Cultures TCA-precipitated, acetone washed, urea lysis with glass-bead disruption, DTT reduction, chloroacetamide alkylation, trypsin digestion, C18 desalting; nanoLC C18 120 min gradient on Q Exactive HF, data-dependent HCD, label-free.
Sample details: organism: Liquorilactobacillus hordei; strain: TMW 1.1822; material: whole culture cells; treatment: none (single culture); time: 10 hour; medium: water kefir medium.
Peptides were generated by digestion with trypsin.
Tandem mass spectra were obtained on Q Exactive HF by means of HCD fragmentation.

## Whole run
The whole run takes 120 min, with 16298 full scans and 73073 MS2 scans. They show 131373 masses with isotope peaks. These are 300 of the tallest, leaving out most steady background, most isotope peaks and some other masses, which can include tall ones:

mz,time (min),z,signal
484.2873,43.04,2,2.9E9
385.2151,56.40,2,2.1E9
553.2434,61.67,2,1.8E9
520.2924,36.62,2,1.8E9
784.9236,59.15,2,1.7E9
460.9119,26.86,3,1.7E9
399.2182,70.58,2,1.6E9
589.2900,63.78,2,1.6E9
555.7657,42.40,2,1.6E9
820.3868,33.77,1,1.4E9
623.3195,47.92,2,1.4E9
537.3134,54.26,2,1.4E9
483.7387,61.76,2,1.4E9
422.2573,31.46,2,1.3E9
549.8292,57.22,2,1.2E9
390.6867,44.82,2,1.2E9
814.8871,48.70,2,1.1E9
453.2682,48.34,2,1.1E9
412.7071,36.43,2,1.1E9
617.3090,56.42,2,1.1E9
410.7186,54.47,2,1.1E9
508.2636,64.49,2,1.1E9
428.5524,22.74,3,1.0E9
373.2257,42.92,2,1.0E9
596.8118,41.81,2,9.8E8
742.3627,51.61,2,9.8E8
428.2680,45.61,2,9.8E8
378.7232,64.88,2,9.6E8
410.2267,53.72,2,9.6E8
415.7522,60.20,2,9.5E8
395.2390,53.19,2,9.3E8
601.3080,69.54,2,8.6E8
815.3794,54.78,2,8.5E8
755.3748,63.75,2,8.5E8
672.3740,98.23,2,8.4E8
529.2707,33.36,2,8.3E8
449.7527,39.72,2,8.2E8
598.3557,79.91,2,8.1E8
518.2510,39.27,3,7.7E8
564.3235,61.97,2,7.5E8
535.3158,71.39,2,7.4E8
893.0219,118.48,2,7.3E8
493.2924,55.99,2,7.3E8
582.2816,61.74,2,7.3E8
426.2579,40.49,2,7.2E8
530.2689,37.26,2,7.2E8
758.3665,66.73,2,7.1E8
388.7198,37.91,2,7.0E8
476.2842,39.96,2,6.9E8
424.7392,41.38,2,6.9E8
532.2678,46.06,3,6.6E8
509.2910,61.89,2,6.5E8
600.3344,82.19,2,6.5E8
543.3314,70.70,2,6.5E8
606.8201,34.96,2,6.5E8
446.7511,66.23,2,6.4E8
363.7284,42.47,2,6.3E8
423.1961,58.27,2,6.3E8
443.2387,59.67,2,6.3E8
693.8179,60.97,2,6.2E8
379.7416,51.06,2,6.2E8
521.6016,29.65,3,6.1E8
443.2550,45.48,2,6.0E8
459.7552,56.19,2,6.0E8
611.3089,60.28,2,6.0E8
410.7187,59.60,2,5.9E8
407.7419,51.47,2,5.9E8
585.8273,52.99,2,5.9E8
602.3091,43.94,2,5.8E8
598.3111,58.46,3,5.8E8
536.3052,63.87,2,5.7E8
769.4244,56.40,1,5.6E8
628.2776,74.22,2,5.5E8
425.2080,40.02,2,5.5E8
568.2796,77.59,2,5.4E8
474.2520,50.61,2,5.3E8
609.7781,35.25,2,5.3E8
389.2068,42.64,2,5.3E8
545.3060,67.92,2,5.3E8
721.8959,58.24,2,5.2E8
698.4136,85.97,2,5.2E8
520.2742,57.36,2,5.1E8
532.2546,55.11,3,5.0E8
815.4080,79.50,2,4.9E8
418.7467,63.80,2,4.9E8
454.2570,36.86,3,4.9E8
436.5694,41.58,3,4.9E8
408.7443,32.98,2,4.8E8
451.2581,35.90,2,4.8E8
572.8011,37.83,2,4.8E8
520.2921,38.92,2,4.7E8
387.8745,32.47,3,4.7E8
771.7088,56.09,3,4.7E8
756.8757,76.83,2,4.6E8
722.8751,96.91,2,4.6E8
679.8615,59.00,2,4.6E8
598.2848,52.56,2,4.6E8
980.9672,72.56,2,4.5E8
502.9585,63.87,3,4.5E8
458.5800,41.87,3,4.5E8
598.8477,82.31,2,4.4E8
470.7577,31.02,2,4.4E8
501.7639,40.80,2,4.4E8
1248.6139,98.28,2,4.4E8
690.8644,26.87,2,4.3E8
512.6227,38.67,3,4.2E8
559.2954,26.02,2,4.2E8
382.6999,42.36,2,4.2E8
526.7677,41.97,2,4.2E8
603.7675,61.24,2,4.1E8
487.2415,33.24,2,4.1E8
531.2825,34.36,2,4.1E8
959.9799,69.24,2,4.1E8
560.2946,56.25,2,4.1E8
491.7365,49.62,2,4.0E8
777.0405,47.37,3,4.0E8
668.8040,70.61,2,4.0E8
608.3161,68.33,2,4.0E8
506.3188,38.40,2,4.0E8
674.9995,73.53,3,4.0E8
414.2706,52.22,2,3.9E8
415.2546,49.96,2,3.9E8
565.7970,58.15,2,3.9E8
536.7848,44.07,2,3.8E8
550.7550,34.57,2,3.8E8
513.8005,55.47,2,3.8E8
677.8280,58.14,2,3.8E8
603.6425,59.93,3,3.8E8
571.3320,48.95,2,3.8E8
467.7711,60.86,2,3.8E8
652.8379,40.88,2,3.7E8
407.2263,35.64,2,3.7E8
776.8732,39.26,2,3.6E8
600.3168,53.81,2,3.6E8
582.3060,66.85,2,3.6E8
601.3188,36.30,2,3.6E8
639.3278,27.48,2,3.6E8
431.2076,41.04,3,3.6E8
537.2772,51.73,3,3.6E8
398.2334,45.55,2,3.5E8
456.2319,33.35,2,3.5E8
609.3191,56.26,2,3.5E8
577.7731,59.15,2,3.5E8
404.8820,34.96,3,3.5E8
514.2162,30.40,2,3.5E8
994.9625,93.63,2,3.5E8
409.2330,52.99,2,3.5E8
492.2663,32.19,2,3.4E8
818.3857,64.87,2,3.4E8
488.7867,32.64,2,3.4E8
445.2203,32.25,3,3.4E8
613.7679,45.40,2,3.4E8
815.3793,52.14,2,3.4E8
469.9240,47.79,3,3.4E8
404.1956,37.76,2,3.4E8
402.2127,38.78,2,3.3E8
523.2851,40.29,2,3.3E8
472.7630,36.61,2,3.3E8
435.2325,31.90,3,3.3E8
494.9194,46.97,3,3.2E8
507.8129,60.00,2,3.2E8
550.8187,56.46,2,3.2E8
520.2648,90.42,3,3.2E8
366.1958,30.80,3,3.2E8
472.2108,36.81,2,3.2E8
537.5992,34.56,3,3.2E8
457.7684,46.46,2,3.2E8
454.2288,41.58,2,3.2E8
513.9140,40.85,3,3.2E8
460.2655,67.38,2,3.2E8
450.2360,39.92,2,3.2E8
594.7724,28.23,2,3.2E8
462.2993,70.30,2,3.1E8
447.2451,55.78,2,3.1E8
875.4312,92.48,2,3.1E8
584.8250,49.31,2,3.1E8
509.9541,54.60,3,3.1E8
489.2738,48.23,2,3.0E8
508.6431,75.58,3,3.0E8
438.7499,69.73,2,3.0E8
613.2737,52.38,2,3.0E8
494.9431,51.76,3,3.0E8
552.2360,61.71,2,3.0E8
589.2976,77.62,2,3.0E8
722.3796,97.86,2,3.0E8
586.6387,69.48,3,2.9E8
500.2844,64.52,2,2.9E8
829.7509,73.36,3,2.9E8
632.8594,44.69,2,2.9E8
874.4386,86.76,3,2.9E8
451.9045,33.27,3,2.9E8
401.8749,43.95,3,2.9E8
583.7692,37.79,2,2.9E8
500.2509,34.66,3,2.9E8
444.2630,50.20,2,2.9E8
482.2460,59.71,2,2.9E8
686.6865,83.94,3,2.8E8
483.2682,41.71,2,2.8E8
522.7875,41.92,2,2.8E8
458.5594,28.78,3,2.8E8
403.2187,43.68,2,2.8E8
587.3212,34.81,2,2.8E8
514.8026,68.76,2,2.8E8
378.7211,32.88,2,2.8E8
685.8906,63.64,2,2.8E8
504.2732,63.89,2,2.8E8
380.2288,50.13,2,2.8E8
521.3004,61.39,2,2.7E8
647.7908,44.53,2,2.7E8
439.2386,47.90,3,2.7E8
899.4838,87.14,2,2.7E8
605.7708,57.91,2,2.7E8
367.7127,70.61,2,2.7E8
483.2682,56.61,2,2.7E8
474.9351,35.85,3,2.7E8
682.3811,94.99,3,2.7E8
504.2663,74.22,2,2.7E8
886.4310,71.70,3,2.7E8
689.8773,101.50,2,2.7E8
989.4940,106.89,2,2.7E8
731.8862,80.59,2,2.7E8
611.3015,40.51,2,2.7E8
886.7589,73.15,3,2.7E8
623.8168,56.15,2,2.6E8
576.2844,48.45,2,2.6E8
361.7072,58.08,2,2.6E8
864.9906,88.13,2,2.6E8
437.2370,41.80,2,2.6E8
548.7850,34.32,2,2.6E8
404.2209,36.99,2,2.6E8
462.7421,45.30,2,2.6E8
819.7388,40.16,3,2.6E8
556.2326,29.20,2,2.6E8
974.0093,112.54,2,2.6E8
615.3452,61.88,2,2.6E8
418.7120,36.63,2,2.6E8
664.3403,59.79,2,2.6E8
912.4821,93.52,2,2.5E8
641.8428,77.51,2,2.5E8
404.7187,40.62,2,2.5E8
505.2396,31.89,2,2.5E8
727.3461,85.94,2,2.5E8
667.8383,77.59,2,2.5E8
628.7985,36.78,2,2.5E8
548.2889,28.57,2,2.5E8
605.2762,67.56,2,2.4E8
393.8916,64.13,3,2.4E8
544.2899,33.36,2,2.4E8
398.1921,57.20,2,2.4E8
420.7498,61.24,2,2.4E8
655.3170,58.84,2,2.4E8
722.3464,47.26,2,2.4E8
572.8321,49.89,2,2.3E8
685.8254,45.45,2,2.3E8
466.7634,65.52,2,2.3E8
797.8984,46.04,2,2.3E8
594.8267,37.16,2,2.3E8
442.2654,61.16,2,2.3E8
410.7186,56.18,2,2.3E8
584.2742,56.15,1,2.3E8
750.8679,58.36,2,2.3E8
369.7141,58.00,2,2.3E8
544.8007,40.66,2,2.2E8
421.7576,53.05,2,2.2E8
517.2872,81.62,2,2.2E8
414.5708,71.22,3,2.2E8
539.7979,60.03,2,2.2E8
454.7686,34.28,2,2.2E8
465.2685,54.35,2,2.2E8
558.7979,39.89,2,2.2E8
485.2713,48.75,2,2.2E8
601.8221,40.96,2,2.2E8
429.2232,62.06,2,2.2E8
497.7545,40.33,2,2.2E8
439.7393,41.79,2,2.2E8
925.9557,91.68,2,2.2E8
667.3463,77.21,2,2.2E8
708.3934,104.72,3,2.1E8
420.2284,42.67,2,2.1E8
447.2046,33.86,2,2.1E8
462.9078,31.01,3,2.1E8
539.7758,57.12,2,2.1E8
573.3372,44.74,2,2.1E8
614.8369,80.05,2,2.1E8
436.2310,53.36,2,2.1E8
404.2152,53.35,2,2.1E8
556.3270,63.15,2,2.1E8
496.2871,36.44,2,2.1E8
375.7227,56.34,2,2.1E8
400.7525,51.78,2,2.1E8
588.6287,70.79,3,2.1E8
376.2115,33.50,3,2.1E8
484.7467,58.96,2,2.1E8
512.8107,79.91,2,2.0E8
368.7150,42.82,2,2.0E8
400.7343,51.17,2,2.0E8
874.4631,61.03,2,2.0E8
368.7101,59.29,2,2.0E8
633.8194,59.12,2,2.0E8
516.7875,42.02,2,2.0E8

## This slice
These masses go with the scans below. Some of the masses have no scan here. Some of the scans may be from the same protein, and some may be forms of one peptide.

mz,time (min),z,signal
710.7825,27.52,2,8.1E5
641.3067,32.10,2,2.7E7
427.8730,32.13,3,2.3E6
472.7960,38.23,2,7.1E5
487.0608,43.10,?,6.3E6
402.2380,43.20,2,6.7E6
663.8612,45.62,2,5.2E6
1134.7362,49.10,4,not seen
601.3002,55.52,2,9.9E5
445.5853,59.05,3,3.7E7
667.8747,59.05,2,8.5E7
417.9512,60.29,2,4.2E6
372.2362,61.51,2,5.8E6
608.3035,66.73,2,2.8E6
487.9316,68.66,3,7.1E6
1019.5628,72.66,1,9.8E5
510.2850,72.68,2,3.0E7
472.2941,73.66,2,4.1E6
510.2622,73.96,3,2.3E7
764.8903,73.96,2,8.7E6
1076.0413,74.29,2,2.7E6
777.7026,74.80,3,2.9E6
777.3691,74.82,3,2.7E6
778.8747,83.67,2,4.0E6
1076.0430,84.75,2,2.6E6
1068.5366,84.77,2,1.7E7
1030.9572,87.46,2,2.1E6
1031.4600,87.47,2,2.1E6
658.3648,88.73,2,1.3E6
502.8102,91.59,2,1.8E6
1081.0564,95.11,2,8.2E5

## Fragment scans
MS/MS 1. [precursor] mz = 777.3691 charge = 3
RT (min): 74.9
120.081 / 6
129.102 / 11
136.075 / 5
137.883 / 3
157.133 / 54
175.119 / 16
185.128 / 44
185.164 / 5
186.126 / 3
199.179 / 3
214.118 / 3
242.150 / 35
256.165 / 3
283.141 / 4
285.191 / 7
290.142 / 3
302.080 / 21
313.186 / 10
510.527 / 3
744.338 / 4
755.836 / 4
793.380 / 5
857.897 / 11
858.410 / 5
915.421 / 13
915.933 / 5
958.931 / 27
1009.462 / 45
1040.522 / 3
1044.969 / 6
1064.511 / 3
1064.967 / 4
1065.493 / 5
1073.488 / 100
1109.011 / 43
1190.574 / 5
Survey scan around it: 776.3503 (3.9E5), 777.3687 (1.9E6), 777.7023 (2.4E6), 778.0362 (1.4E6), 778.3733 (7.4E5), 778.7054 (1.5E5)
Assignments:
m/z 1073.488: y18^2
m/z 157.133: a2
m/z 1009.462: y16^2
m/z 185.128: b2
m/z 1109.011: y19^2
m/z 242.150: b3
m/z 958.931: y15^2
m/z 175.119: y1
m/z 915.421: y14^2
m/z 857.897: y13^2
m/z 313.186: b4
m/z 285.191: a4
m/z 1044.969: y17^2
m/z 858.410: b9
m/z 793.380: y12^2
m/z 136.075: Imm-Y
m/z 1064.967: y18-17^2
m/z 744.338: y6-18
m/z 290.142: y2
Top hit: IAGATSDEIYRDYLQTNEDR (very high)
Source protein: Protein tyrosine phosphatase (BSQ49_00540, A0A3S6QLX3, Liquorilactobacillus hordei)

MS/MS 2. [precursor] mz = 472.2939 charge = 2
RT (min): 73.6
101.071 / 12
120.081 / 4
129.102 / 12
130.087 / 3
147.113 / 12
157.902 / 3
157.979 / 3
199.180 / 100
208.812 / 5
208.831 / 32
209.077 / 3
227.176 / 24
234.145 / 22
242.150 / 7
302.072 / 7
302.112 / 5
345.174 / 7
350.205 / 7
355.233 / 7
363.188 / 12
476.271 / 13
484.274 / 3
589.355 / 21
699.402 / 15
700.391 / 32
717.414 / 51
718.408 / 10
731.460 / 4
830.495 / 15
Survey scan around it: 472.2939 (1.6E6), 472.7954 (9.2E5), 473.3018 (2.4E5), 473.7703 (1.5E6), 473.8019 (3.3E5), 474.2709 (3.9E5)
Assignments:
m/z 199.180: a2
m/z 717.414: y6
m/z 700.391: y6-17
m/z 227.176: b2
m/z 234.145: y2
m/z 589.355: y5
m/z 830.495: y7
m/z 699.402: y6-18
m/z 476.271: y4
m/z 129.102: y1-18
m/z 101.071: Imm-Q
m/z 147.113: y1
m/z 363.188: y3
m/z 355.233: b3
m/z 242.150: IQ internal
m/z 345.174: y3-18
m/z 350.205: y6-18^2
m/z 484.274: QLLE internal
m/z 130.087: y1-17
Top hit: LIQLLESK (very high)
Source protein: 3-oxoacyl-ACP reductase (BSQ49_03350, A0A3Q8C929, Liquorilactobacillus hordei)

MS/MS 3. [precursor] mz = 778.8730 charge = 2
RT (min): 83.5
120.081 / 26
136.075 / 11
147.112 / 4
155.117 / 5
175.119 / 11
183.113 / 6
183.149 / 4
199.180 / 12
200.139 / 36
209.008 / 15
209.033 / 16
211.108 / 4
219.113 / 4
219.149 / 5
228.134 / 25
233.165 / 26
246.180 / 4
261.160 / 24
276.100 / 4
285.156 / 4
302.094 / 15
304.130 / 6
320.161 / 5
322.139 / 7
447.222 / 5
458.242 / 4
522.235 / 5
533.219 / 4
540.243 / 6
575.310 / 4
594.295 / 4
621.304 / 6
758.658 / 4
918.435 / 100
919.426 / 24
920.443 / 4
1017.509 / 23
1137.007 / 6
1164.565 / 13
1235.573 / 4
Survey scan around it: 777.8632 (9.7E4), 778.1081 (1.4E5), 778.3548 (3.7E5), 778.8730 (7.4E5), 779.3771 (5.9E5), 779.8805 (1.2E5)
Assignments:
m/z 918.435: y8
m/z 120.081: Imm-F
m/z 1017.509: y9
m/z 1164.565: y10
m/z 136.075: Imm-Y
m/z 175.119: y1
m/z 322.139: b3
m/z 621.304: b6-18
m/z 304.130: b3-18
m/z 540.243: b5
m/z 522.235: b5-18
m/z 320.161: TAF internal
m/z 219.113: AF internal
m/z 575.310: y5
Top hit: YGTAFVPMDETLGR (high)
Source protein: Imidazoleglycerol-phosphate dehydratase (hisB, A0A3Q8C9Z8, Liquorilactobacillus hordei)

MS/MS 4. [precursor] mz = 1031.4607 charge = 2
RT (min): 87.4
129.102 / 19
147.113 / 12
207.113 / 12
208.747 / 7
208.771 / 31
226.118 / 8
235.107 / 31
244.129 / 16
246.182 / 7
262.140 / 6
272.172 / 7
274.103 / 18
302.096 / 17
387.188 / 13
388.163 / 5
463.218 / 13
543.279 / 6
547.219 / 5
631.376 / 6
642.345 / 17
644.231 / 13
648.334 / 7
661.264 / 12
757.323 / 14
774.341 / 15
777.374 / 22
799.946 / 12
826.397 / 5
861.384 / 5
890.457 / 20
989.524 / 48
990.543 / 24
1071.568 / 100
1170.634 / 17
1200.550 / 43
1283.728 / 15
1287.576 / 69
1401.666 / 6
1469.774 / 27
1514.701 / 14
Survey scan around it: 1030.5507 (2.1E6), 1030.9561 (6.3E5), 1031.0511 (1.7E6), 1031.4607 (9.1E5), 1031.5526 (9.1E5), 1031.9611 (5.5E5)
Assignments:
m/z 1287.576: y11
m/z 1200.550: y10
m/z 129.102: y1-18
m/z 274.103: b3
m/z 244.129: y2-18
m/z 774.341: b7
m/z 1514.701: y13
m/z 757.323: b7-17
m/z 387.188: b4
m/z 644.231: b6-17
m/z 661.264: b6
m/z 147.113: y1
m/z 262.140: y2
m/z 388.163: LC(cam)N internal
m/z 861.384: b8
m/z 547.219: b5
Top hit: SGELC(cam)NISPYDSSFLEDK selected as M+1 (high)
Source protein: Protein tyrosine phosphatase (BSQ49_00540, A0A3S6QLX3, Liquorilactobacillus hordei)

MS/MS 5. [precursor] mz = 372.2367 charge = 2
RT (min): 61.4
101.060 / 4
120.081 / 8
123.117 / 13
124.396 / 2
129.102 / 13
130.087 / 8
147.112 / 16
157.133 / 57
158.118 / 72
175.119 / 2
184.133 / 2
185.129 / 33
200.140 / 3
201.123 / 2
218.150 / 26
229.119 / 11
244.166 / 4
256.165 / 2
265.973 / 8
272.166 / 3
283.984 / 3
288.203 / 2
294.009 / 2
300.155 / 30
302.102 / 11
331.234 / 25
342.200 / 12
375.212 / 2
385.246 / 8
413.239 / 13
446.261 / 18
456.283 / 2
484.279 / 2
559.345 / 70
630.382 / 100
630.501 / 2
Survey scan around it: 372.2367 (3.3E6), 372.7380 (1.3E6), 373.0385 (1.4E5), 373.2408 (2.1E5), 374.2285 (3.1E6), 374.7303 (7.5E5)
Assignments:
m/z 630.382: y6
m/z 559.345: y5
m/z 157.133: a2
m/z 185.129: b2
m/z 300.155: ALD internal
m/z 218.150: y2
m/z 331.234: y3
m/z 446.261: y4
m/z 147.112: y1
m/z 413.239: b4
m/z 129.102: y1-18
m/z 342.200: LDL internal
m/z 229.119: LD internal
m/z 130.087: y1-17
m/z 385.246: a4
m/z 200.140: y2-18
m/z 201.123: y2-17
Top hit: IALDLAK (very high)
Source protein: 3-oxoacyl-ACP reductase (BSQ49_03350, A0A3Q8C929, Liquorilactobacillus hordei)

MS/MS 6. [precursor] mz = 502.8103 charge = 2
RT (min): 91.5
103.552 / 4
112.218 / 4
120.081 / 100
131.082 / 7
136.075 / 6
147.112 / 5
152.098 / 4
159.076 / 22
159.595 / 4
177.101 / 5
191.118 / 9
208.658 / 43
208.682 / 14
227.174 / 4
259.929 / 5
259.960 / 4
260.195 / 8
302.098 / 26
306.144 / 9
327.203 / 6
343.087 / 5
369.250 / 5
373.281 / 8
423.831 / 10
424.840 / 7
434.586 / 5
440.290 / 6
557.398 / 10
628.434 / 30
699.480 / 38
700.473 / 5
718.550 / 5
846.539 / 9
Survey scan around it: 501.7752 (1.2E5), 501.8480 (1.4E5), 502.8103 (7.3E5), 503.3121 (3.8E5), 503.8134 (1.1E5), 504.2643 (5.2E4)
Assignments:
m/z 120.081: Imm-F
m/z 699.480: y7
m/z 628.434: y6
m/z 159.076: b2
m/z 557.398: y5
m/z 846.539: y8
m/z 306.144: b3
m/z 260.195: y2
m/z 373.281: y3
m/z 131.082: a2
m/z 327.203: AAAL internal
m/z 369.250: AALI internal
m/z 147.112: y1
m/z 227.174: LI internal
Top hit: TGFAAALILK (very high)
Source protein: Protein tyrosine phosphatase (BSQ49_00540, A0A3S6QLX3, Liquorilactobacillus hordei)

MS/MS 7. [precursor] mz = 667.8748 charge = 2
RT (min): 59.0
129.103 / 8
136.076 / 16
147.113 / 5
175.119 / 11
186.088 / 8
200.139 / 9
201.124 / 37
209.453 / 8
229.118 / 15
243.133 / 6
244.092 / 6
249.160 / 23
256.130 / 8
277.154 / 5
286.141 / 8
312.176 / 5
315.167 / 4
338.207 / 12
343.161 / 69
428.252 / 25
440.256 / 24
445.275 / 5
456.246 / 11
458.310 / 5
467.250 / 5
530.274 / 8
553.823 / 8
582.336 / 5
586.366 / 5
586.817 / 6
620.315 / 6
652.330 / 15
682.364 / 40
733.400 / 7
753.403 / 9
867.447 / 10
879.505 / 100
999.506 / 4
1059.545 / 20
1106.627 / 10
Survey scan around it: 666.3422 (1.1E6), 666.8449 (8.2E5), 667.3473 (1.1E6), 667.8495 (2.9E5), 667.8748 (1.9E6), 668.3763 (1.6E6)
Assignments:
m/z 879.505: y8
m/z 343.161: b4
m/z 201.124: a2
m/z 428.252: y4-17
m/z 440.256: y8^2
m/z 229.118: b2
m/z 456.246: b5
m/z 1106.627: y11
m/z 286.141: b3
m/z 553.823: y11^2
m/z 186.088: GQ internal
m/z 129.103: y1-18
m/z 620.315: PVTHGQ internal
m/z 445.275: y4
m/z 147.113: y1
m/z 582.336: y5
m/z 315.167: a4
Top hit: DIGGIPVTHGQLK (very high)
Source protein: Protein tyrosine phosphatase (BSQ49_00540, A0A3S6QLX3, Liquorilactobacillus hordei)

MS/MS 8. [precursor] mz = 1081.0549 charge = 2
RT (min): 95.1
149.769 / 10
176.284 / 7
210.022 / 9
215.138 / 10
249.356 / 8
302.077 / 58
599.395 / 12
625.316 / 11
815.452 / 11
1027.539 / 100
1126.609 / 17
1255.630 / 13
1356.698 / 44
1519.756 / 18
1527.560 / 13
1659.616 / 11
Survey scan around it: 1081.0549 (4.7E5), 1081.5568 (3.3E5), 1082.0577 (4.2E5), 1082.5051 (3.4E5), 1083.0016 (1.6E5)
Assignments:
m/z 1027.539: y9
m/z 1356.698: y12
m/z 1519.756: y13
m/z 1126.609: y10
m/z 815.452: y7
m/z 625.316: b6-17
m/z 215.138: LT internal
Top hit: EALTNLYTEVPDSEPLITR (high)
Source protein: Ribonuclease M5 (rnmV, A0A3S6QS25, Liquorilactobacillus hordei)

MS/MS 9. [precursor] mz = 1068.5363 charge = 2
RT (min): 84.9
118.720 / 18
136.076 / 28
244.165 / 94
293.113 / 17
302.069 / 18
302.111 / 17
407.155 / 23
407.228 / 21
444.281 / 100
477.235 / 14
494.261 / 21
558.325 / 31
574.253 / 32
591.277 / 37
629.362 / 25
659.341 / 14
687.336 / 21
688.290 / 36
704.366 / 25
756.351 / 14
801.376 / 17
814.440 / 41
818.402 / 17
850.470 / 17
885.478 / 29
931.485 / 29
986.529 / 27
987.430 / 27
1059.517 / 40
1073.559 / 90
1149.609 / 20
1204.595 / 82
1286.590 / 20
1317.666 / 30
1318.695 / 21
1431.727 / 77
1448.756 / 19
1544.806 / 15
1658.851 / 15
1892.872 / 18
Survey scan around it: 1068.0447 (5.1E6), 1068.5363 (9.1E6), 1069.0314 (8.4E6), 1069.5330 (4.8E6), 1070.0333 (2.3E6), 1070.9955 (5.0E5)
Assignments:
m/z 444.281: y4
m/z 1073.559: y11
m/z 1204.595: y12
m/z 1431.727: y14
m/z 814.440: y8
m/z 1059.517: prec-17^2
m/z 591.277: b5
m/z 574.253: b5-17
m/z 558.325: y5
m/z 885.478: y9
m/z 931.485: b8
m/z 136.076: Imm-Y
m/z 986.529: y10
m/z 629.362: y6
m/z 704.366: b6
m/z 407.155: YEN internal
m/z 687.336: b6-17
m/z 293.113: YE internal
m/z 801.376: b7-17
m/z 818.402: b7
m/z 1544.806: y15
m/z 1658.851: y16
m/z 659.341: y13^2
m/z 477.235: b4
Top hit: IAYENINLMSTAGQANPSLK selected as M+1 (high)
Source protein: Protein tyrosine phosphatase (BSQ49_00540, A0A3S6QLX3, Liquorilactobacillus hordei)

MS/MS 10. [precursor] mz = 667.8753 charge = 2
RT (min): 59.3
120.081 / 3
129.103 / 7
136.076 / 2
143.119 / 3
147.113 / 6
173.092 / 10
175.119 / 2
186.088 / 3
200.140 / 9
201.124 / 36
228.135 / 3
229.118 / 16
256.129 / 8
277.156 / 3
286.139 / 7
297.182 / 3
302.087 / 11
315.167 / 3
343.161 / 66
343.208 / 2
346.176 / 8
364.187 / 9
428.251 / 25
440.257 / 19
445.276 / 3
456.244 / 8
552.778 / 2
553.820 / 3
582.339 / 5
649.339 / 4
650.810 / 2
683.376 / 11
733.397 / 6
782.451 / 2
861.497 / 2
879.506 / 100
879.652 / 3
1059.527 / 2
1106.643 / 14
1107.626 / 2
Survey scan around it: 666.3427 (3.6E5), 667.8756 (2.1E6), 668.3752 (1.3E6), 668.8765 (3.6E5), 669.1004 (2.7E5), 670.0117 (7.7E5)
Same precursor as scan 7 and at about the same time. Shared peaks include scan 7's b5, y1, y4, y5, y8, y8^2, y11 and y11^2.
Assignments:
m/z 879.506: y8
m/z 343.161: b4
m/z 201.124: a2
m/z 428.251: y4-17
m/z 440.257: y8^2
m/z 229.118: b2
m/z 1106.643: y11
m/z 683.376: y6
m/z 456.244: b5
m/z 129.103: y1-18
m/z 286.139: b3
m/z 147.113: y1
m/z 582.339: y5
m/z 445.276: y4
m/z 186.088: GQ internal
m/z 315.167: a4
m/z 553.820: y11^2
m/z 228.135: IGG internal
m/z 782.451: y7
m/z 861.497: y8-18
Top hit: DIGGIPVTHGQLK (very high)
Source protein: Protein tyrosine phosphatase (BSQ49_00540, A0A3S6QLX3, Liquorilactobacillus hordei)

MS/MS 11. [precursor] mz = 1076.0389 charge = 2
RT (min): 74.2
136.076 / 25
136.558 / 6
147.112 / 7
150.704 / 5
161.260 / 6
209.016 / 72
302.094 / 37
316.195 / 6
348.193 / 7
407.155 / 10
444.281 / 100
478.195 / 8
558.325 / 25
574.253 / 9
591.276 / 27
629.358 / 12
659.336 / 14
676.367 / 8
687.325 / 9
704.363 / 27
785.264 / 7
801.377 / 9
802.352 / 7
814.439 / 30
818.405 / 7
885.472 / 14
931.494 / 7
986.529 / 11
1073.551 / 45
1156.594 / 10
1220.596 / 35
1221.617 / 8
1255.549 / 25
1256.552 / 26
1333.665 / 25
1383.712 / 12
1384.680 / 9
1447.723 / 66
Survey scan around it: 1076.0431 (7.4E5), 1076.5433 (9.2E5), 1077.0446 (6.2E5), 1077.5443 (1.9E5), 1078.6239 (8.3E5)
Assignments:
m/z 444.281: y4
m/z 1447.723: y14
m/z 1073.551: y11
m/z 1220.596: y12
m/z 814.439: y8
m/z 591.276: b5
m/z 704.363: b6
m/z 1333.665: y13
m/z 558.325: y5
m/z 136.076: Imm-Y
m/z 885.472: y9
m/z 629.358: y6
m/z 986.529: y10
m/z 407.155: YEN internal
m/z 1156.594: y12-64
m/z 801.377: b7-17
m/z 687.325: b6-17
m/z 574.253: b5-17
m/z 676.367: a6
m/z 478.195: AYEN internal
m/z 818.405: b7
m/z 147.112: y1
m/z 348.193: b3
m/z 931.494: b8
Top hit: IAYENINLM(ox)STAGQANPSLK (very high)
Source protein: Protein tyrosine phosphatase (BSQ49_00540, A0A3S6QLX3, Liquorilactobacillus hordei)

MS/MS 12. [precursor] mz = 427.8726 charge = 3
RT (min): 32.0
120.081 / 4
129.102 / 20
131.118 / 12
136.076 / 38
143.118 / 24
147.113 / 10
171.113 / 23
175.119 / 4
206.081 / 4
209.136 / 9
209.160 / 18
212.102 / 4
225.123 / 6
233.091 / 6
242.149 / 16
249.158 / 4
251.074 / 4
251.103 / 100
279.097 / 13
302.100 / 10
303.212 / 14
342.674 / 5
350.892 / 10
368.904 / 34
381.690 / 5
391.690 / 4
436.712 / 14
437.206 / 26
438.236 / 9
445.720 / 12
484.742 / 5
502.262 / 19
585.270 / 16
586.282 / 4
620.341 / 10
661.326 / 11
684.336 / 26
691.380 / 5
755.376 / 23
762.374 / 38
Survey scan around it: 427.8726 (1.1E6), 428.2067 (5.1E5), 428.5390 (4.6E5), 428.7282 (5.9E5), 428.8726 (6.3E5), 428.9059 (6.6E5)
Assignments:
m/z 251.103: a2
m/z 762.374: y6
m/z 136.076: Imm-Y
m/z 437.206: y7-17^2
m/z 129.102: y1-18
m/z 502.262: y8^2
m/z 242.149: LQ internal
m/z 436.712: y7-18^2
m/z 303.212: y2
m/z 279.097: b2
m/z 445.720: y7^2
m/z 661.326: y5
m/z 147.113: y1
m/z 381.690: y6^2
Top hit: DYLQTNEDRK (very high)
Source protein: Protein tyrosine phosphatase (BSQ49_00540, A0A3S6QLX3, Liquorilactobacillus hordei)
Probably mixed in: VAVM(ox)YAGK, charge 2, m/z 427.73; its peaks: b2 171.113, y4 438.236, y5 585.270, y6 684.336, y7 755.376

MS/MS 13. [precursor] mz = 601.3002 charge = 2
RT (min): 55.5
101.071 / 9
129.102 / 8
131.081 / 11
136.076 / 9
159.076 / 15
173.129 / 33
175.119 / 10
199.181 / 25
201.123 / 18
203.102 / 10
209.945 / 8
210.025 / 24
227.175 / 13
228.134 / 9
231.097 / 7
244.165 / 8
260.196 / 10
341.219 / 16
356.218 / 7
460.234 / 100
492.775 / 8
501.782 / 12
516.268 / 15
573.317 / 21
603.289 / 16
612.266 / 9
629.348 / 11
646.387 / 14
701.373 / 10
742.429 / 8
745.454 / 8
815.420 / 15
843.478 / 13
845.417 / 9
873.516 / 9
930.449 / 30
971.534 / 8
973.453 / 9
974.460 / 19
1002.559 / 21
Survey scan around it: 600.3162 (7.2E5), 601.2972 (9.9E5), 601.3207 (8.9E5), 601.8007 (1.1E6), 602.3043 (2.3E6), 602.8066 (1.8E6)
Assignments:
m/z 460.234: y4
m/z 930.449: y8
m/z 573.317: y5
m/z 815.420: y7
m/z 159.076: b2
m/z 131.081: a2
m/z 701.373: y6
m/z 175.119: y1
m/z 612.266: b6-17
m/z 101.071: Imm-Q
m/z 244.165: a3
Top hit: SAIDNQIPMGR (very high)
Source protein: 3-oxoacyl-ACP reductase (BSQ49_03350, A0A3Q8C929, Liquorilactobacillus hordei)

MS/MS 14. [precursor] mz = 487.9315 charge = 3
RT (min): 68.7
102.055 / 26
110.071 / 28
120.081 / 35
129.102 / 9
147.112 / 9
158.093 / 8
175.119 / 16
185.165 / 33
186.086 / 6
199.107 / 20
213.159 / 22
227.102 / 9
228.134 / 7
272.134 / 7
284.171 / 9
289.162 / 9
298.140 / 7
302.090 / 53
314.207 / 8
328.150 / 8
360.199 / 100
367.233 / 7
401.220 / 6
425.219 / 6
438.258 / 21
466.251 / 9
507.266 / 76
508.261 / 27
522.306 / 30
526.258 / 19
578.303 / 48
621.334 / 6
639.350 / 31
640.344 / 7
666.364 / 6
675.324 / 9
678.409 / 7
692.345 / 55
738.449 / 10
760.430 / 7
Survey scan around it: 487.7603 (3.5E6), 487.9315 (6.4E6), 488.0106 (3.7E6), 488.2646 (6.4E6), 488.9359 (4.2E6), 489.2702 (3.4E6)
Assignments:
m/z 360.199: y3
m/z 507.266: y4
m/z 692.345: y6
m/z 578.303: y5
m/z 120.081: Imm-F
m/z 639.350: b6-18
m/z 102.055: a1
m/z 526.258: b5-18
m/z 175.119: y1
m/z 289.162: y2
m/z 675.324: y6-17
m/z 158.093: y1-17
m/z 272.134: y2-17
m/z 228.134: LN internal
m/z 186.086: AN internal
Top hit: EANKTILNAFANR (very high)
Source protein: Protein tyrosine phosphatase (BSQ49_00540, A0A3S6QLX3, Liquorilactobacillus hordei)

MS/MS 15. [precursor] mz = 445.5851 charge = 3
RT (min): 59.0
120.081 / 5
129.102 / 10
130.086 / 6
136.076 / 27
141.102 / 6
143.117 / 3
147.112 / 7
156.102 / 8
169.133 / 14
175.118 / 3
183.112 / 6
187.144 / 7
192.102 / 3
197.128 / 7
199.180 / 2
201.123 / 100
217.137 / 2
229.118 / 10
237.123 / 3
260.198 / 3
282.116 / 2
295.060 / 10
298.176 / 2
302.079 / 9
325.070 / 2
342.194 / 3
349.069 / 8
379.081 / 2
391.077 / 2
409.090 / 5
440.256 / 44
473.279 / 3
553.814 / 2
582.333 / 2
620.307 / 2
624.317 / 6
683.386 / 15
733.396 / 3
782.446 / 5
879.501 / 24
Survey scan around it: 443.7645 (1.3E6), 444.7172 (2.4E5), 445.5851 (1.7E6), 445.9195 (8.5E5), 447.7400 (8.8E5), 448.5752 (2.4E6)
The same neutral mass as scan 7, at another charge and at about the same time. Shared peaks include that scan's b2, y1, y5, y8, y8^2 and y11^2.
Assignments:
m/z 201.123: a2
m/z 440.256: y8^2
m/z 879.501: y8
m/z 683.386: y6
m/z 169.133: PV-28 internal
m/z 229.118: b2
m/z 129.102: y1-18
m/z 147.112: y1
m/z 197.128: PV internal
m/z 130.086: y1-17
m/z 782.446: y7
m/z 260.198: y2
m/z 342.194: y6^2
m/z 582.333: y5
m/z 553.814: y11^2
m/z 298.176: PVT internal
Top hit: DIGGIPVTHGQLK (very high)
Source protein: Protein tyrosine phosphatase (BSQ49_00540, A0A3S6QLX3, Liquorilactobacillus hordei)

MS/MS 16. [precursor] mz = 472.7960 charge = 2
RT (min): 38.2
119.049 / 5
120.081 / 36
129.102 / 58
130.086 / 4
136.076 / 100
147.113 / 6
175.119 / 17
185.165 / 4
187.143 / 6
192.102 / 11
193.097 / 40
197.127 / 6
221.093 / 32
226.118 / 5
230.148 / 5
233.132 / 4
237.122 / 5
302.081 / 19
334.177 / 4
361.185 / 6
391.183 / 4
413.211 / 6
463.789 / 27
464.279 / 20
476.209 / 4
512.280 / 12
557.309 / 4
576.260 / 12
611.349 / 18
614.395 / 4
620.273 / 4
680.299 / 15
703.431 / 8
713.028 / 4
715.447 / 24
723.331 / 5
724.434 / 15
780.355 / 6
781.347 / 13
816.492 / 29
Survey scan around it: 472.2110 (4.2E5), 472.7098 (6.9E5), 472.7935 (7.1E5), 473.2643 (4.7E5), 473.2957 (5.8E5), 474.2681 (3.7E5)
Assignments:
m/z 816.492: y7
m/z 463.789: prec-18^2
m/z 715.447: y6
m/z 464.279: prec-17^2
m/z 175.119: y1
m/z 230.148: b2
m/z 614.395: y5
Top hit: KTTIVNIR (very high)
Source protein: Protein tyrosine phosphatase (BSQ49_00540, A0A3S6QLX3, Liquorilactobacillus hordei)
Probably mixed in: GYLVVHEK, charge 2, m/z 472.76; its peaks: y1 147.113, b2 221.093, b3 334.177, y3 413.211, y4 512.280, y5 611.349, y6 724.434

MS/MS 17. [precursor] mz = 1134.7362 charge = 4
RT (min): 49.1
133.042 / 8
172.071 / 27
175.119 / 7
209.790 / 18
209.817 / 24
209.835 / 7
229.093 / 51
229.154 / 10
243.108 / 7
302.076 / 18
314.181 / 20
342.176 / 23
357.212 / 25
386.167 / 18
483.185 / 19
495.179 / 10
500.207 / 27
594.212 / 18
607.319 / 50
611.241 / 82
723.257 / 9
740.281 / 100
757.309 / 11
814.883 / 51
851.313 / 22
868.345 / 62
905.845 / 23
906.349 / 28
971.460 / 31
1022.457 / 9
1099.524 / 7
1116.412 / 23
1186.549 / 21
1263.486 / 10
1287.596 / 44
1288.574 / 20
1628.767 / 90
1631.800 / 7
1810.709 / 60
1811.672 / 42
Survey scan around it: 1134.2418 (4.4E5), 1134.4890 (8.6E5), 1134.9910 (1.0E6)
Assignments: none made
Top hit: unassigned

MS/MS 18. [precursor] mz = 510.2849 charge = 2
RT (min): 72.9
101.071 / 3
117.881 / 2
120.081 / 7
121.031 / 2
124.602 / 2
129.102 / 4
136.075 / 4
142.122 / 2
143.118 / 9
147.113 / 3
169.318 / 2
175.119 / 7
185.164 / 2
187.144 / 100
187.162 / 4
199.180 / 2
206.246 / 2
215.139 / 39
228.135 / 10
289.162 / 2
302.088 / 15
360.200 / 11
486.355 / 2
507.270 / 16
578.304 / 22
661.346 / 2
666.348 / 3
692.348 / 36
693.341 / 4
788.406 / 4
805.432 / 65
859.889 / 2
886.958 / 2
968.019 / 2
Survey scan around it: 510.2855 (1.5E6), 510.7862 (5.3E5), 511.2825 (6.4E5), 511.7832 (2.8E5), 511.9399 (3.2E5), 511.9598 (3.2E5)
Compared with scan 14, the neutral mass is about 442.22 Da lighter. Shared peaks include scan 14's y1, y2, y3, y4, y5 and y6.
Assignments:
m/z 187.144: a2
m/z 805.432: y7
m/z 215.139: b2
m/z 692.348: y6
m/z 578.304: y5
m/z 507.270: y4
m/z 360.200: y3
m/z 228.135: LN internal
m/z 175.119: y1
m/z 120.081: Imm-F
m/z 788.406: y7-17
m/z 289.162: y2
Top hit: TILNAFANR (very high)
Source protein: Protein tyrosine phosphatase (BSQ49_00540, A0A3S6QLX3, Liquorilactobacillus hordei)

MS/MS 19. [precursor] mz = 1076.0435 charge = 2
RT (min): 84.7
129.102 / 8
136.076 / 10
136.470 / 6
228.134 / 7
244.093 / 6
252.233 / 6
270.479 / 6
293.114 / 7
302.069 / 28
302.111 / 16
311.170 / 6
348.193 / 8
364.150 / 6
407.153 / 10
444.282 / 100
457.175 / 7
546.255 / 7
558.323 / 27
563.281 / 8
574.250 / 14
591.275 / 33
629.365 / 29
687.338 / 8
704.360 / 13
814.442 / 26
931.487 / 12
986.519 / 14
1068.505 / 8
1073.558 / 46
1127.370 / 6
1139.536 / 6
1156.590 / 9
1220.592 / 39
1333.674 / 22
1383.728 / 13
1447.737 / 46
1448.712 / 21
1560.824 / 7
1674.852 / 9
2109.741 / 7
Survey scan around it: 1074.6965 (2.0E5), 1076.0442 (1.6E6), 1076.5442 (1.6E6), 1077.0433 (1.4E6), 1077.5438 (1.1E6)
The same precursor as scan 11, but 10 min later. The peaks in common include scan 11's y5, y6, y8, y10, y11, y12, y13 and y14.
Assignments:
m/z 444.282: y4
m/z 1447.737: y14
m/z 1073.558: y11
m/z 1220.592: y12
m/z 591.275: b5
m/z 629.365: y6
m/z 558.323: y5
m/z 814.442: y8
m/z 1333.674: y13
m/z 574.250: b5-17
m/z 986.519: y10
m/z 1383.728: y14-64
m/z 704.360: b6
m/z 931.487: b8
m/z 407.153: YEN internal
m/z 136.076: Imm-Y
m/z 1674.852: y16
m/z 1156.590: y12-64
m/z 687.338: b6-17
m/z 348.193: b3
m/z 129.102: y1-18
m/z 563.281: a5
m/z 293.114: YE internal
m/z 1560.824: y15
m/z 228.134: NI internal
m/z 364.150: AYE internal
m/z 244.093: EN internal
Top hit: IAYENINLM(ox)STAGQANPSLK (very high)
Source protein: Protein tyrosine phosphatase (BSQ49_00540, A0A3S6QLX3, Liquorilactobacillus hordei)

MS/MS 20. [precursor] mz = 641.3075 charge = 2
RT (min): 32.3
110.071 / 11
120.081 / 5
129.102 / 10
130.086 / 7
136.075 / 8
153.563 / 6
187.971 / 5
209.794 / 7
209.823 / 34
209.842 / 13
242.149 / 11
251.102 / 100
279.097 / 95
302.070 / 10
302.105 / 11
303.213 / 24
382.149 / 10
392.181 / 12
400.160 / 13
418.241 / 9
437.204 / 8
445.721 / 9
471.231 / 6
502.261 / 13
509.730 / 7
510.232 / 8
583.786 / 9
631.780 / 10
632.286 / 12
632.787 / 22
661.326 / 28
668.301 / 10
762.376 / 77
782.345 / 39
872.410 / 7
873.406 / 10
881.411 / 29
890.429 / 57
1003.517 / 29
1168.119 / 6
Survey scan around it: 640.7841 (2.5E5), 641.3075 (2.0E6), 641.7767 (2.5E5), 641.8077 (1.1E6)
The same neutral mass as scan 12, in a different charge state and at about the same time. Shared peaks include that scan's b2, y2, y5, y6, y7^2 and y8^2.
Assignments:
m/z 251.102: a2
m/z 279.097: b2
m/z 762.376: y6
m/z 890.429: y7
m/z 1003.517: y8
m/z 661.326: y5
m/z 303.213: y2
m/z 632.787: prec-17^2
m/z 502.261: y8^2
m/z 392.181: b3
m/z 242.149: LQ internal
m/z 129.102: y1-18
m/z 873.406: y7-17
m/z 418.241: y3
m/z 583.786: y9^2
m/z 445.721: y7^2
m/z 437.204: y7-17^2
m/z 136.075: Imm-Y
m/z 130.086: y1-17
Top hit: DYLQTNEDRK (very high)
Source protein: Protein tyrosine phosphatase (BSQ49_00540, A0A3S6QLX3, Liquorilactobacillus hordei)

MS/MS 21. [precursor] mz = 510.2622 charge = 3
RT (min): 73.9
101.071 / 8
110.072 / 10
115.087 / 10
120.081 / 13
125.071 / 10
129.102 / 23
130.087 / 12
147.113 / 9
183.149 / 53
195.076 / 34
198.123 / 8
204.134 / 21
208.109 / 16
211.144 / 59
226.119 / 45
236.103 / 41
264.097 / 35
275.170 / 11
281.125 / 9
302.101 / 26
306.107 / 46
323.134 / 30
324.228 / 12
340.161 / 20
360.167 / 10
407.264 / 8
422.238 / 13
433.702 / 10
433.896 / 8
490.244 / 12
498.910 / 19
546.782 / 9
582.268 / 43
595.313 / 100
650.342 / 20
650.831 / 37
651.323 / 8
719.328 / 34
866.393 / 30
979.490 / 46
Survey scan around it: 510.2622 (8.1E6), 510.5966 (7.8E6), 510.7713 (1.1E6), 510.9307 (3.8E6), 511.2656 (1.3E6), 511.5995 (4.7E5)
Assignments:
m/z 595.313: y10^2
m/z 211.144: PI internal
m/z 183.149: PI-28 internal
m/z 979.490: y8
m/z 226.119: PQ internal
m/z 582.268: y5
m/z 650.831: y11-17^2
m/z 195.076: b2-17
m/z 719.328: y6
m/z 323.134: b3-17
m/z 866.393: y7
m/z 129.102: y1-18
m/z 204.134: y2
m/z 340.161: b3
m/z 120.081: Imm-F
m/z 422.238: y4
m/z 130.087: y1-17
m/z 324.228: PII internal
m/z 490.244: y8^2
m/z 275.170: y3
m/z 110.072: Imm-H
m/z 360.167: y6^2
m/z 433.702: y7^2
m/z 546.782: y9^2
m/z 147.113: y1
m/z 101.071: Imm-Q
m/z 198.123: PQ-28 internal
Top hit: NPQPIIFHC(cam)FAGK (very high)
Source protein: Protein tyrosine phosphatase (BSQ49_00540, A0A3S6QLX3, Liquorilactobacillus hordei)

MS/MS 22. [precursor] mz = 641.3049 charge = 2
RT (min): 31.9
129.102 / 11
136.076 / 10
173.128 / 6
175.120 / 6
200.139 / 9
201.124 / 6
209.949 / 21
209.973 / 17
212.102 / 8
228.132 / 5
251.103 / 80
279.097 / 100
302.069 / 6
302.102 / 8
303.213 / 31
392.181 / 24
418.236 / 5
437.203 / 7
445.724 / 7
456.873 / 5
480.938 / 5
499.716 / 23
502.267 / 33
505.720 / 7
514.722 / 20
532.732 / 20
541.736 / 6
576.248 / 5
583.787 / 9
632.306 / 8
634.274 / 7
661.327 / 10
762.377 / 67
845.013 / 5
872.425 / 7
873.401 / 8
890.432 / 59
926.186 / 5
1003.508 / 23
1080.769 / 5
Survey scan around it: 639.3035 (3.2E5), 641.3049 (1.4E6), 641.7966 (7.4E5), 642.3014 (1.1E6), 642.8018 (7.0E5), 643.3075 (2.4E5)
Same neutral mass as scan 12, in a different charge state and at about the same time. Shared peaks include scan 12's b2, y2, y5, y6, y7^2 and y8^2.
Assignments:
m/z 279.097: b2
m/z 251.103: a2
m/z 762.377: y6
m/z 890.432: y7
m/z 502.267: y8^2
m/z 303.213: y2
m/z 392.181: b3
m/z 1003.508: y8
m/z 129.102: y1-18
m/z 661.327: y5
m/z 136.076: Imm-Y
m/z 583.787: y9^2
m/z 632.306: prec-18^2
m/z 873.401: y7-17
m/z 445.724: y7^2
m/z 437.203: y7-17^2
m/z 872.425: y7-18
m/z 418.236: y3
Top hit: DYLQTNEDRK (very high)
Source protein: Protein tyrosine phosphatase (BSQ49_00540, A0A3S6QLX3, Liquorilactobacillus hordei)

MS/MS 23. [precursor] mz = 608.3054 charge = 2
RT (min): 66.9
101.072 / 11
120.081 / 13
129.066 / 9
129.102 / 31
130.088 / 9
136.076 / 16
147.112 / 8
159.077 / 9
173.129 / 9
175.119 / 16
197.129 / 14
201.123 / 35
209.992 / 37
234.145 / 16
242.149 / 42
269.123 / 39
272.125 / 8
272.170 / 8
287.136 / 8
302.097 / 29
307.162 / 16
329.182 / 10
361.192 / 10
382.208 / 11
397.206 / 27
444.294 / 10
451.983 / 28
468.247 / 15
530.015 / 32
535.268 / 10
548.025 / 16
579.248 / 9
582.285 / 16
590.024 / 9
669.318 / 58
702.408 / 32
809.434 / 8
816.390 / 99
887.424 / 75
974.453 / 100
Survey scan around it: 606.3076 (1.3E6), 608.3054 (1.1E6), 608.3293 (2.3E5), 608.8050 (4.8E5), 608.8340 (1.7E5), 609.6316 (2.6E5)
Assignments:
m/z 974.453: y9
m/z 816.390: y7
m/z 887.424: y8
m/z 669.318: y6
m/z 242.149: b3
m/z 201.123: LS internal
m/z 129.102: y1-18
m/z 397.206: y3
m/z 582.285: y5
m/z 234.145: y2
m/z 136.076: Imm-Y
m/z 468.247: y4
m/z 120.081: Imm-F
m/z 382.208: b5-18
m/z 101.072: a2
m/z 329.182: b4
m/z 535.268: y10-18^2
m/z 129.066: b2
m/z 159.077: SA internal
m/z 173.129: LS-28 internal
m/z 130.088: y1-17
m/z 147.112: y1
Top hit: GALSAFSNAYSK (very high)
Source protein: 3-oxoacyl-ACP reductase (BSQ49_03350, A0A3Q8C929, Liquorilactobacillus hordei)

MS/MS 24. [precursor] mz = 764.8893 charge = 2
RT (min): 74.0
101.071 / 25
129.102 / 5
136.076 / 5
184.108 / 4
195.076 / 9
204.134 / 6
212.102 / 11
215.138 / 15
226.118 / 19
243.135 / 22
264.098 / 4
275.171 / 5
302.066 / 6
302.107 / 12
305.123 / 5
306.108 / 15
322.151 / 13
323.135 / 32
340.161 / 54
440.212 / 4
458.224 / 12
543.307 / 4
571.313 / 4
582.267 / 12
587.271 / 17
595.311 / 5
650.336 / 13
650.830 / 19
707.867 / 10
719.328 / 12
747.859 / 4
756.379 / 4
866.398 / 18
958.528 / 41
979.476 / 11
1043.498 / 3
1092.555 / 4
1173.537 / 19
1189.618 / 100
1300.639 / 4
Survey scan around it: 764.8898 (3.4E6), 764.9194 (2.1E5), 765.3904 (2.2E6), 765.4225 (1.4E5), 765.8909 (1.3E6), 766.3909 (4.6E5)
Same neutral mass as scan 21, at another charge and at about the same time. Shared peaks include scan 21's b3, y2, y3, y5, y6, y7, y8 and y10^2.
Assignments:
m/z 1189.618: y10
m/z 340.161: b3
m/z 323.135: b3-17
m/z 101.071: Imm-Q
m/z 226.118: PQ internal
m/z 650.830: y11-17^2
m/z 866.398: y7
m/z 322.151: b3-18
m/z 719.328: y6
m/z 582.267: y5
m/z 979.476: y8
m/z 212.102: b2
m/z 707.867: y12^2
m/z 195.076: b2-17
m/z 204.134: y2
m/z 129.102: y1-18
m/z 275.171: y3
m/z 595.311: y10^2
m/z 1092.555: y9
m/z 756.379: prec-17^2
m/z 184.108: a2
m/z 1300.639: y11-17
Top hit: NPQPIIFHC(cam)FAGK (very high)
Source protein: Protein tyrosine phosphatase (BSQ49_00540, A0A3S6QLX3, Liquorilactobacillus hordei)

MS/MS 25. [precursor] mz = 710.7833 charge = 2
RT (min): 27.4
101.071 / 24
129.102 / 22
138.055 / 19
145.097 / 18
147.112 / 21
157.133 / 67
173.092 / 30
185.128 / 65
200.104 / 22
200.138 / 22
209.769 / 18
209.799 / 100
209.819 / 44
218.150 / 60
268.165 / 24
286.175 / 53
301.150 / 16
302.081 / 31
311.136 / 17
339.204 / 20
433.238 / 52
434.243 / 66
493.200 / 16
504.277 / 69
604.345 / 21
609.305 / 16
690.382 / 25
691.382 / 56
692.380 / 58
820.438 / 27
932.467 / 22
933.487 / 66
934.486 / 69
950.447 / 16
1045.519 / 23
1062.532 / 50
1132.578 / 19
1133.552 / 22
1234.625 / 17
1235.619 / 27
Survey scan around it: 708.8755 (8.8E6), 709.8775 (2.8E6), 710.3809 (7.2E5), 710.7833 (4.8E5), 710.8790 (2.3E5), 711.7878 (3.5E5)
Assignments: none made
Top hit: no confident match

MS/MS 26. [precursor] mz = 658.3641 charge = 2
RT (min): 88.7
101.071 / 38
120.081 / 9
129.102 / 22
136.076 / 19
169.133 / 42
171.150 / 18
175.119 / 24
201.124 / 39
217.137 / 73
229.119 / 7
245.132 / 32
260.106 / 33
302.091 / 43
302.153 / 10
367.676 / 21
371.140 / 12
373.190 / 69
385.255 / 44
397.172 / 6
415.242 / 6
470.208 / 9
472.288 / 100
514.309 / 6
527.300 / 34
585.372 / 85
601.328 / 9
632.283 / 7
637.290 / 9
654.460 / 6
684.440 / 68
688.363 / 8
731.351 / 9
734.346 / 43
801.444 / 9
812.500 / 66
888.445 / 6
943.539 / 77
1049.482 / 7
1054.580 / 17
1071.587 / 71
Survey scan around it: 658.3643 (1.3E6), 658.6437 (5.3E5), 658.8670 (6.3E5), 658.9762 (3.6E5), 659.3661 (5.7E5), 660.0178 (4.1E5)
Assignments:
m/z 472.288: y4
m/z 585.372: y5
m/z 943.539: y8
m/z 217.137: a2
m/z 1071.587: y9
m/z 373.190: b3
m/z 684.440: y6
m/z 812.500: y7
m/z 385.255: y3
m/z 201.124: LS internal
m/z 101.071: Imm-Q
m/z 527.300: y9-18^2
m/z 260.106: MQ internal
m/z 245.132: b2
m/z 175.119: y1
m/z 1054.580: y9-17
m/z 731.351: b6
m/z 632.283: b5
Top hit: IMQMQVLSPLR (very high)
Source protein: 3-oxoacyl-ACP reductase (BSQ49_03350, A0A3Q8C929, Liquorilactobacillus hordei)
Probably mixed in: GMLIVLSGPSGVGK, charge 2, m/z 657.88; its peaks: b3 302.153, b5 514.309, y7 601.328, y8 688.363, y9 801.444

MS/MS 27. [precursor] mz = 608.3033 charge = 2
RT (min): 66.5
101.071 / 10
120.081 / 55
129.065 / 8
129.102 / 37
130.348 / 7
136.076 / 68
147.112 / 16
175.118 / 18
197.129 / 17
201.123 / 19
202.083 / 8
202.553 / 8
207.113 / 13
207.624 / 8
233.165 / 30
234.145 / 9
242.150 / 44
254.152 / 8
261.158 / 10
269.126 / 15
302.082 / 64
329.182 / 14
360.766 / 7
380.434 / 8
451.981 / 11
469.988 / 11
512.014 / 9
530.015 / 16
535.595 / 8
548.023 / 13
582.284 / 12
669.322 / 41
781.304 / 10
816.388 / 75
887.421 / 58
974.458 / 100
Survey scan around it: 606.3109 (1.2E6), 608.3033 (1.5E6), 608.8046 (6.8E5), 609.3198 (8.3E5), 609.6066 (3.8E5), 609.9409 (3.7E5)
Same precursor as scan 23 and at about the same time. Shared peaks include that scan's b4, y1, y2, y5, y6, y7, y8 and y9.
Assignments:
m/z 974.458: y9
m/z 816.388: y7
m/z 136.076: Imm-Y
m/z 887.421: y8
m/z 120.081: Imm-F
m/z 242.150: b3
m/z 669.322: y6
m/z 129.102: y1-18
m/z 201.123: LS internal
m/z 147.112: y1
m/z 329.182: b4
m/z 582.284: y5
m/z 101.071: a2
m/z 234.145: y2
m/z 129.065: b2
m/z 202.083: SN internal
Top hit: GALSAFSNAYSK (very high)
Source protein: 3-oxoacyl-ACP reductase (BSQ49_03350, A0A3Q8C929, Liquorilactobacillus hordei)

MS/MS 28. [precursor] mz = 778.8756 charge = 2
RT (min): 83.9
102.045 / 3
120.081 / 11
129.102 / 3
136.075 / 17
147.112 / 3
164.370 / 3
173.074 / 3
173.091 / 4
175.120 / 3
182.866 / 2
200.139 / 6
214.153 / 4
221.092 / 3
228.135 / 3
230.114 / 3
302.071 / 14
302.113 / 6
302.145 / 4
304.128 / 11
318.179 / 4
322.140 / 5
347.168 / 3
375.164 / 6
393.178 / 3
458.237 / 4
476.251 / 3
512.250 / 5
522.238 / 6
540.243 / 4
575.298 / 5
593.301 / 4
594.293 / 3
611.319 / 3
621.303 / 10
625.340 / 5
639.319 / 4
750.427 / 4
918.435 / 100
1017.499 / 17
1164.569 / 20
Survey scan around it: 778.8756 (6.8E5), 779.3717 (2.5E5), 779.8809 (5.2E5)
Same precursor as scan 3 and at about the same time. The peaks in common include scan 3's b3, b5, y1, y8, y9 and y10.
Assignments:
m/z 918.435: y8
m/z 1164.569: y10
m/z 1017.499: y9
m/z 136.075: Imm-Y
m/z 120.081: Imm-F
m/z 304.128: b3-18
m/z 621.303: b6-18
m/z 522.238: b5-18
m/z 375.164: b4-18
m/z 322.140: b3
m/z 512.250: a5
m/z 540.243: b5
m/z 639.319: b6
m/z 318.179: AFV internal
m/z 173.091: TA internal
m/z 221.092: b2
m/z 230.114: GTA internal
m/z 175.120: y1
m/z 611.319: a6
m/z 393.178: b4
Top hit: YGTAFVPMDETLGR (high)
Source protein: Imidazoleglycerol-phosphate dehydratase (hisB, A0A3Q8C9Z8, Liquorilactobacillus hordei)

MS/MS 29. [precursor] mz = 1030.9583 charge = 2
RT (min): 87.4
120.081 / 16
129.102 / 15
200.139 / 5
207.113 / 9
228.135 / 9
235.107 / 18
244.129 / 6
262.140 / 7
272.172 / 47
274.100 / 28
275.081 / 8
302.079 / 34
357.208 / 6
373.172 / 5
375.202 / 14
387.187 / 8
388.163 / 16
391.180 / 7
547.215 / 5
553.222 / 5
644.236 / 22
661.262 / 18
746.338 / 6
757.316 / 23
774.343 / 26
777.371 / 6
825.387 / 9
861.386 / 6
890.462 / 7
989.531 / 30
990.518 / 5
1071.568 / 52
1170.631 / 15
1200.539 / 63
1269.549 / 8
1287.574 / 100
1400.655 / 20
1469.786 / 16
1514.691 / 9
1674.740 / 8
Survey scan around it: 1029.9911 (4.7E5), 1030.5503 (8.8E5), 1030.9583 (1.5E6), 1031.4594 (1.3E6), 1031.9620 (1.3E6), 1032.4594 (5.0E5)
Assignments:
m/z 1287.574: y11
m/z 1200.539: y10
m/z 274.100: b3
m/z 774.343: b7
m/z 757.316: b7-17
m/z 644.236: b6-17
m/z 1400.655: y12
m/z 235.107: SF internal
m/z 661.262: b6
m/z 388.163: LC(cam)N internal
m/z 120.081: Imm-F
m/z 129.102: y1-18
m/z 228.135: NI internal
m/z 1514.691: y13
m/z 207.113: SF-28 internal
m/z 825.387: y7
m/z 1269.549: y11-18
m/z 387.187: b4
m/z 275.081: C(cam)N internal
m/z 1674.740: y14
m/z 262.140: y2
m/z 391.180: y3
m/z 244.129: y2-18
m/z 861.386: b8
m/z 547.215: b5
m/z 200.139: NI-28 internal
m/z 373.172: y3-18
Top hit: SGELC(cam)NISPYDSSFLEDK (very high)
Source protein: Protein tyrosine phosphatase (BSQ49_00540, A0A3S6QLX3, Liquorilactobacillus hordei)

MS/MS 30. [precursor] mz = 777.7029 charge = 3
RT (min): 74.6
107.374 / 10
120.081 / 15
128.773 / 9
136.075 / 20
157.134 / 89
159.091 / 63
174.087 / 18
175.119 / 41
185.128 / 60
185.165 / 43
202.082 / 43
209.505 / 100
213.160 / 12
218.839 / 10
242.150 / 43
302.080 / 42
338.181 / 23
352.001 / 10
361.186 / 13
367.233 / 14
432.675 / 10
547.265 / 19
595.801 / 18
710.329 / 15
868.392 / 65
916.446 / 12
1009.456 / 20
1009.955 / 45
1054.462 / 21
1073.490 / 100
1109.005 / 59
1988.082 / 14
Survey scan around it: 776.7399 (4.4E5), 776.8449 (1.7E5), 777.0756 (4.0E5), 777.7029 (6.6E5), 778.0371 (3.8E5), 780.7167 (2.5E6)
Assignments:
m/z 1073.490: y18^2
m/z 157.134: a2
m/z 185.128: b2
m/z 1109.005: y19^2
m/z 1009.955: y16^2 iso1
m/z 242.150: b3
m/z 175.119: y1
m/z 136.075: Imm-Y
m/z 1009.456: y16^2
Top hit: IAGATSDEIYRDYLQTNEDR selected as M+1 (high)
Source protein: Protein tyrosine phosphatase (BSQ49_00540, A0A3S6QLX3, Liquorilactobacillus hordei)

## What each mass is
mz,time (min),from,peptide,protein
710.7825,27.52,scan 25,not assigned,-
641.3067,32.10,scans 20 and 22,DYLQTNEDRK,Protein tyrosine phosphatase (A0A3S6QLX3)
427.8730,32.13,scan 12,DYLQTNEDRK,Protein tyrosine phosphatase (A0A3S6QLX3)
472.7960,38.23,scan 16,KTTIVNIR,Protein tyrosine phosphatase (A0A3S6QLX3)
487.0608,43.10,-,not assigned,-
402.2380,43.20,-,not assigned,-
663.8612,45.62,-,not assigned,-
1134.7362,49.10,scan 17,not assigned,-
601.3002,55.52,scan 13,SAIDNQIPMGR,3-oxoacyl-ACP reductase (A0A3Q8C929)
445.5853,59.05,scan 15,DIGGIPVTHGQLK,Protein tyrosine phosphatase (A0A3S6QLX3)
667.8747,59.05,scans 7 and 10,DIGGIPVTHGQLK,Protein tyrosine phosphatase (A0A3S6QLX3)
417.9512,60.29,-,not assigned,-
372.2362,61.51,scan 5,IALDLAK,3-oxoacyl-ACP reductase (A0A3Q8C929)
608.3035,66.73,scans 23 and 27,GALSAFSNAYSK,3-oxoacyl-ACP reductase (A0A3Q8C929)
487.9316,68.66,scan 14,EANKTILNAFANR,Protein tyrosine phosphatase (A0A3S6QLX3)
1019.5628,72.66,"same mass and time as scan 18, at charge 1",TILNAFANR,Protein tyrosine phosphatase (A0A3S6QLX3)
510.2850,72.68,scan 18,TILNAFANR,Protein tyrosine phosphatase (A0A3S6QLX3)
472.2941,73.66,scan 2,LIQLLESK,3-oxoacyl-ACP reductase (A0A3Q8C929)
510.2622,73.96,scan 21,NPQPIIFHC(cam)FAGK,Protein tyrosine phosphatase (A0A3S6QLX3)
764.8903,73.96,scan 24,NPQPIIFHC(cam)FAGK,Protein tyrosine phosphatase (A0A3S6QLX3)
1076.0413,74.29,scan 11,IAYENINLM(ox)STAGQANPSLK,Protein tyrosine phosphatase (A0A3S6QLX3)
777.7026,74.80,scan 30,IAGATSDEIYRDYLQTNEDR selected as M+1,Protein tyrosine phosphatase (A0A3S6QLX3)
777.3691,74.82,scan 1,IAGATSDEIYRDYLQTNEDR,Protein tyrosine phosphatase (A0A3S6QLX3)
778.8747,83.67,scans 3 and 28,YGTAFVPMDETLGR,hisB
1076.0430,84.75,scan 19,IAYENINLM(ox)STAGQANPSLK,Protein tyrosine phosphatase (A0A3S6QLX3)
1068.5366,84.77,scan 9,IAYENINLMSTAGQANPSLK selected as M+1,Protein tyrosine phosphatase (A0A3S6QLX3)
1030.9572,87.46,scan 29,SGELC(cam)NISPYDSSFLEDK,Protein tyrosine phosphatase (A0A3S6QLX3)
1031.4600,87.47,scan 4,SGELC(cam)NISPYDSSFLEDK selected as M+1,Protein tyrosine phosphatase (A0A3S6QLX3)
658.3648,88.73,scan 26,IMQMQVLSPLR,3-oxoacyl-ACP reductase (A0A3Q8C929)
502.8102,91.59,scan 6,TGFAAALILK,Protein tyrosine phosphatase (A0A3S6QLX3)
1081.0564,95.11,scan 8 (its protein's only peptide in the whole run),EALTNLYTEVPDSEPLITR,rnmV (rests on one peptide)

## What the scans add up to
- Scans 1, 4, 6, 7, 9, 10, 11, 12, 14, 15, 16, 18, 19, 20, 21, 22, 24, 29 and 30: 10 peptides of Protein tyrosine phosphatase (BSQ49_00540, A0A3S6QLX3, Liquorilactobacillus hordei). These scans cover residues 8-28, 35-52, 78-97, 136-148 and 151-194 of its 252 residues.
- Scans 2, 5, 13, 23, 26 and 27: 5 peptides of 3-oxoacyl-ACP reductase (BSQ49_03350, A0A3Q8C929, Liquorilactobacillus hordei). These scans cover residues 17-23, 104-122, 154-165 and 196-206 of its 241 residues.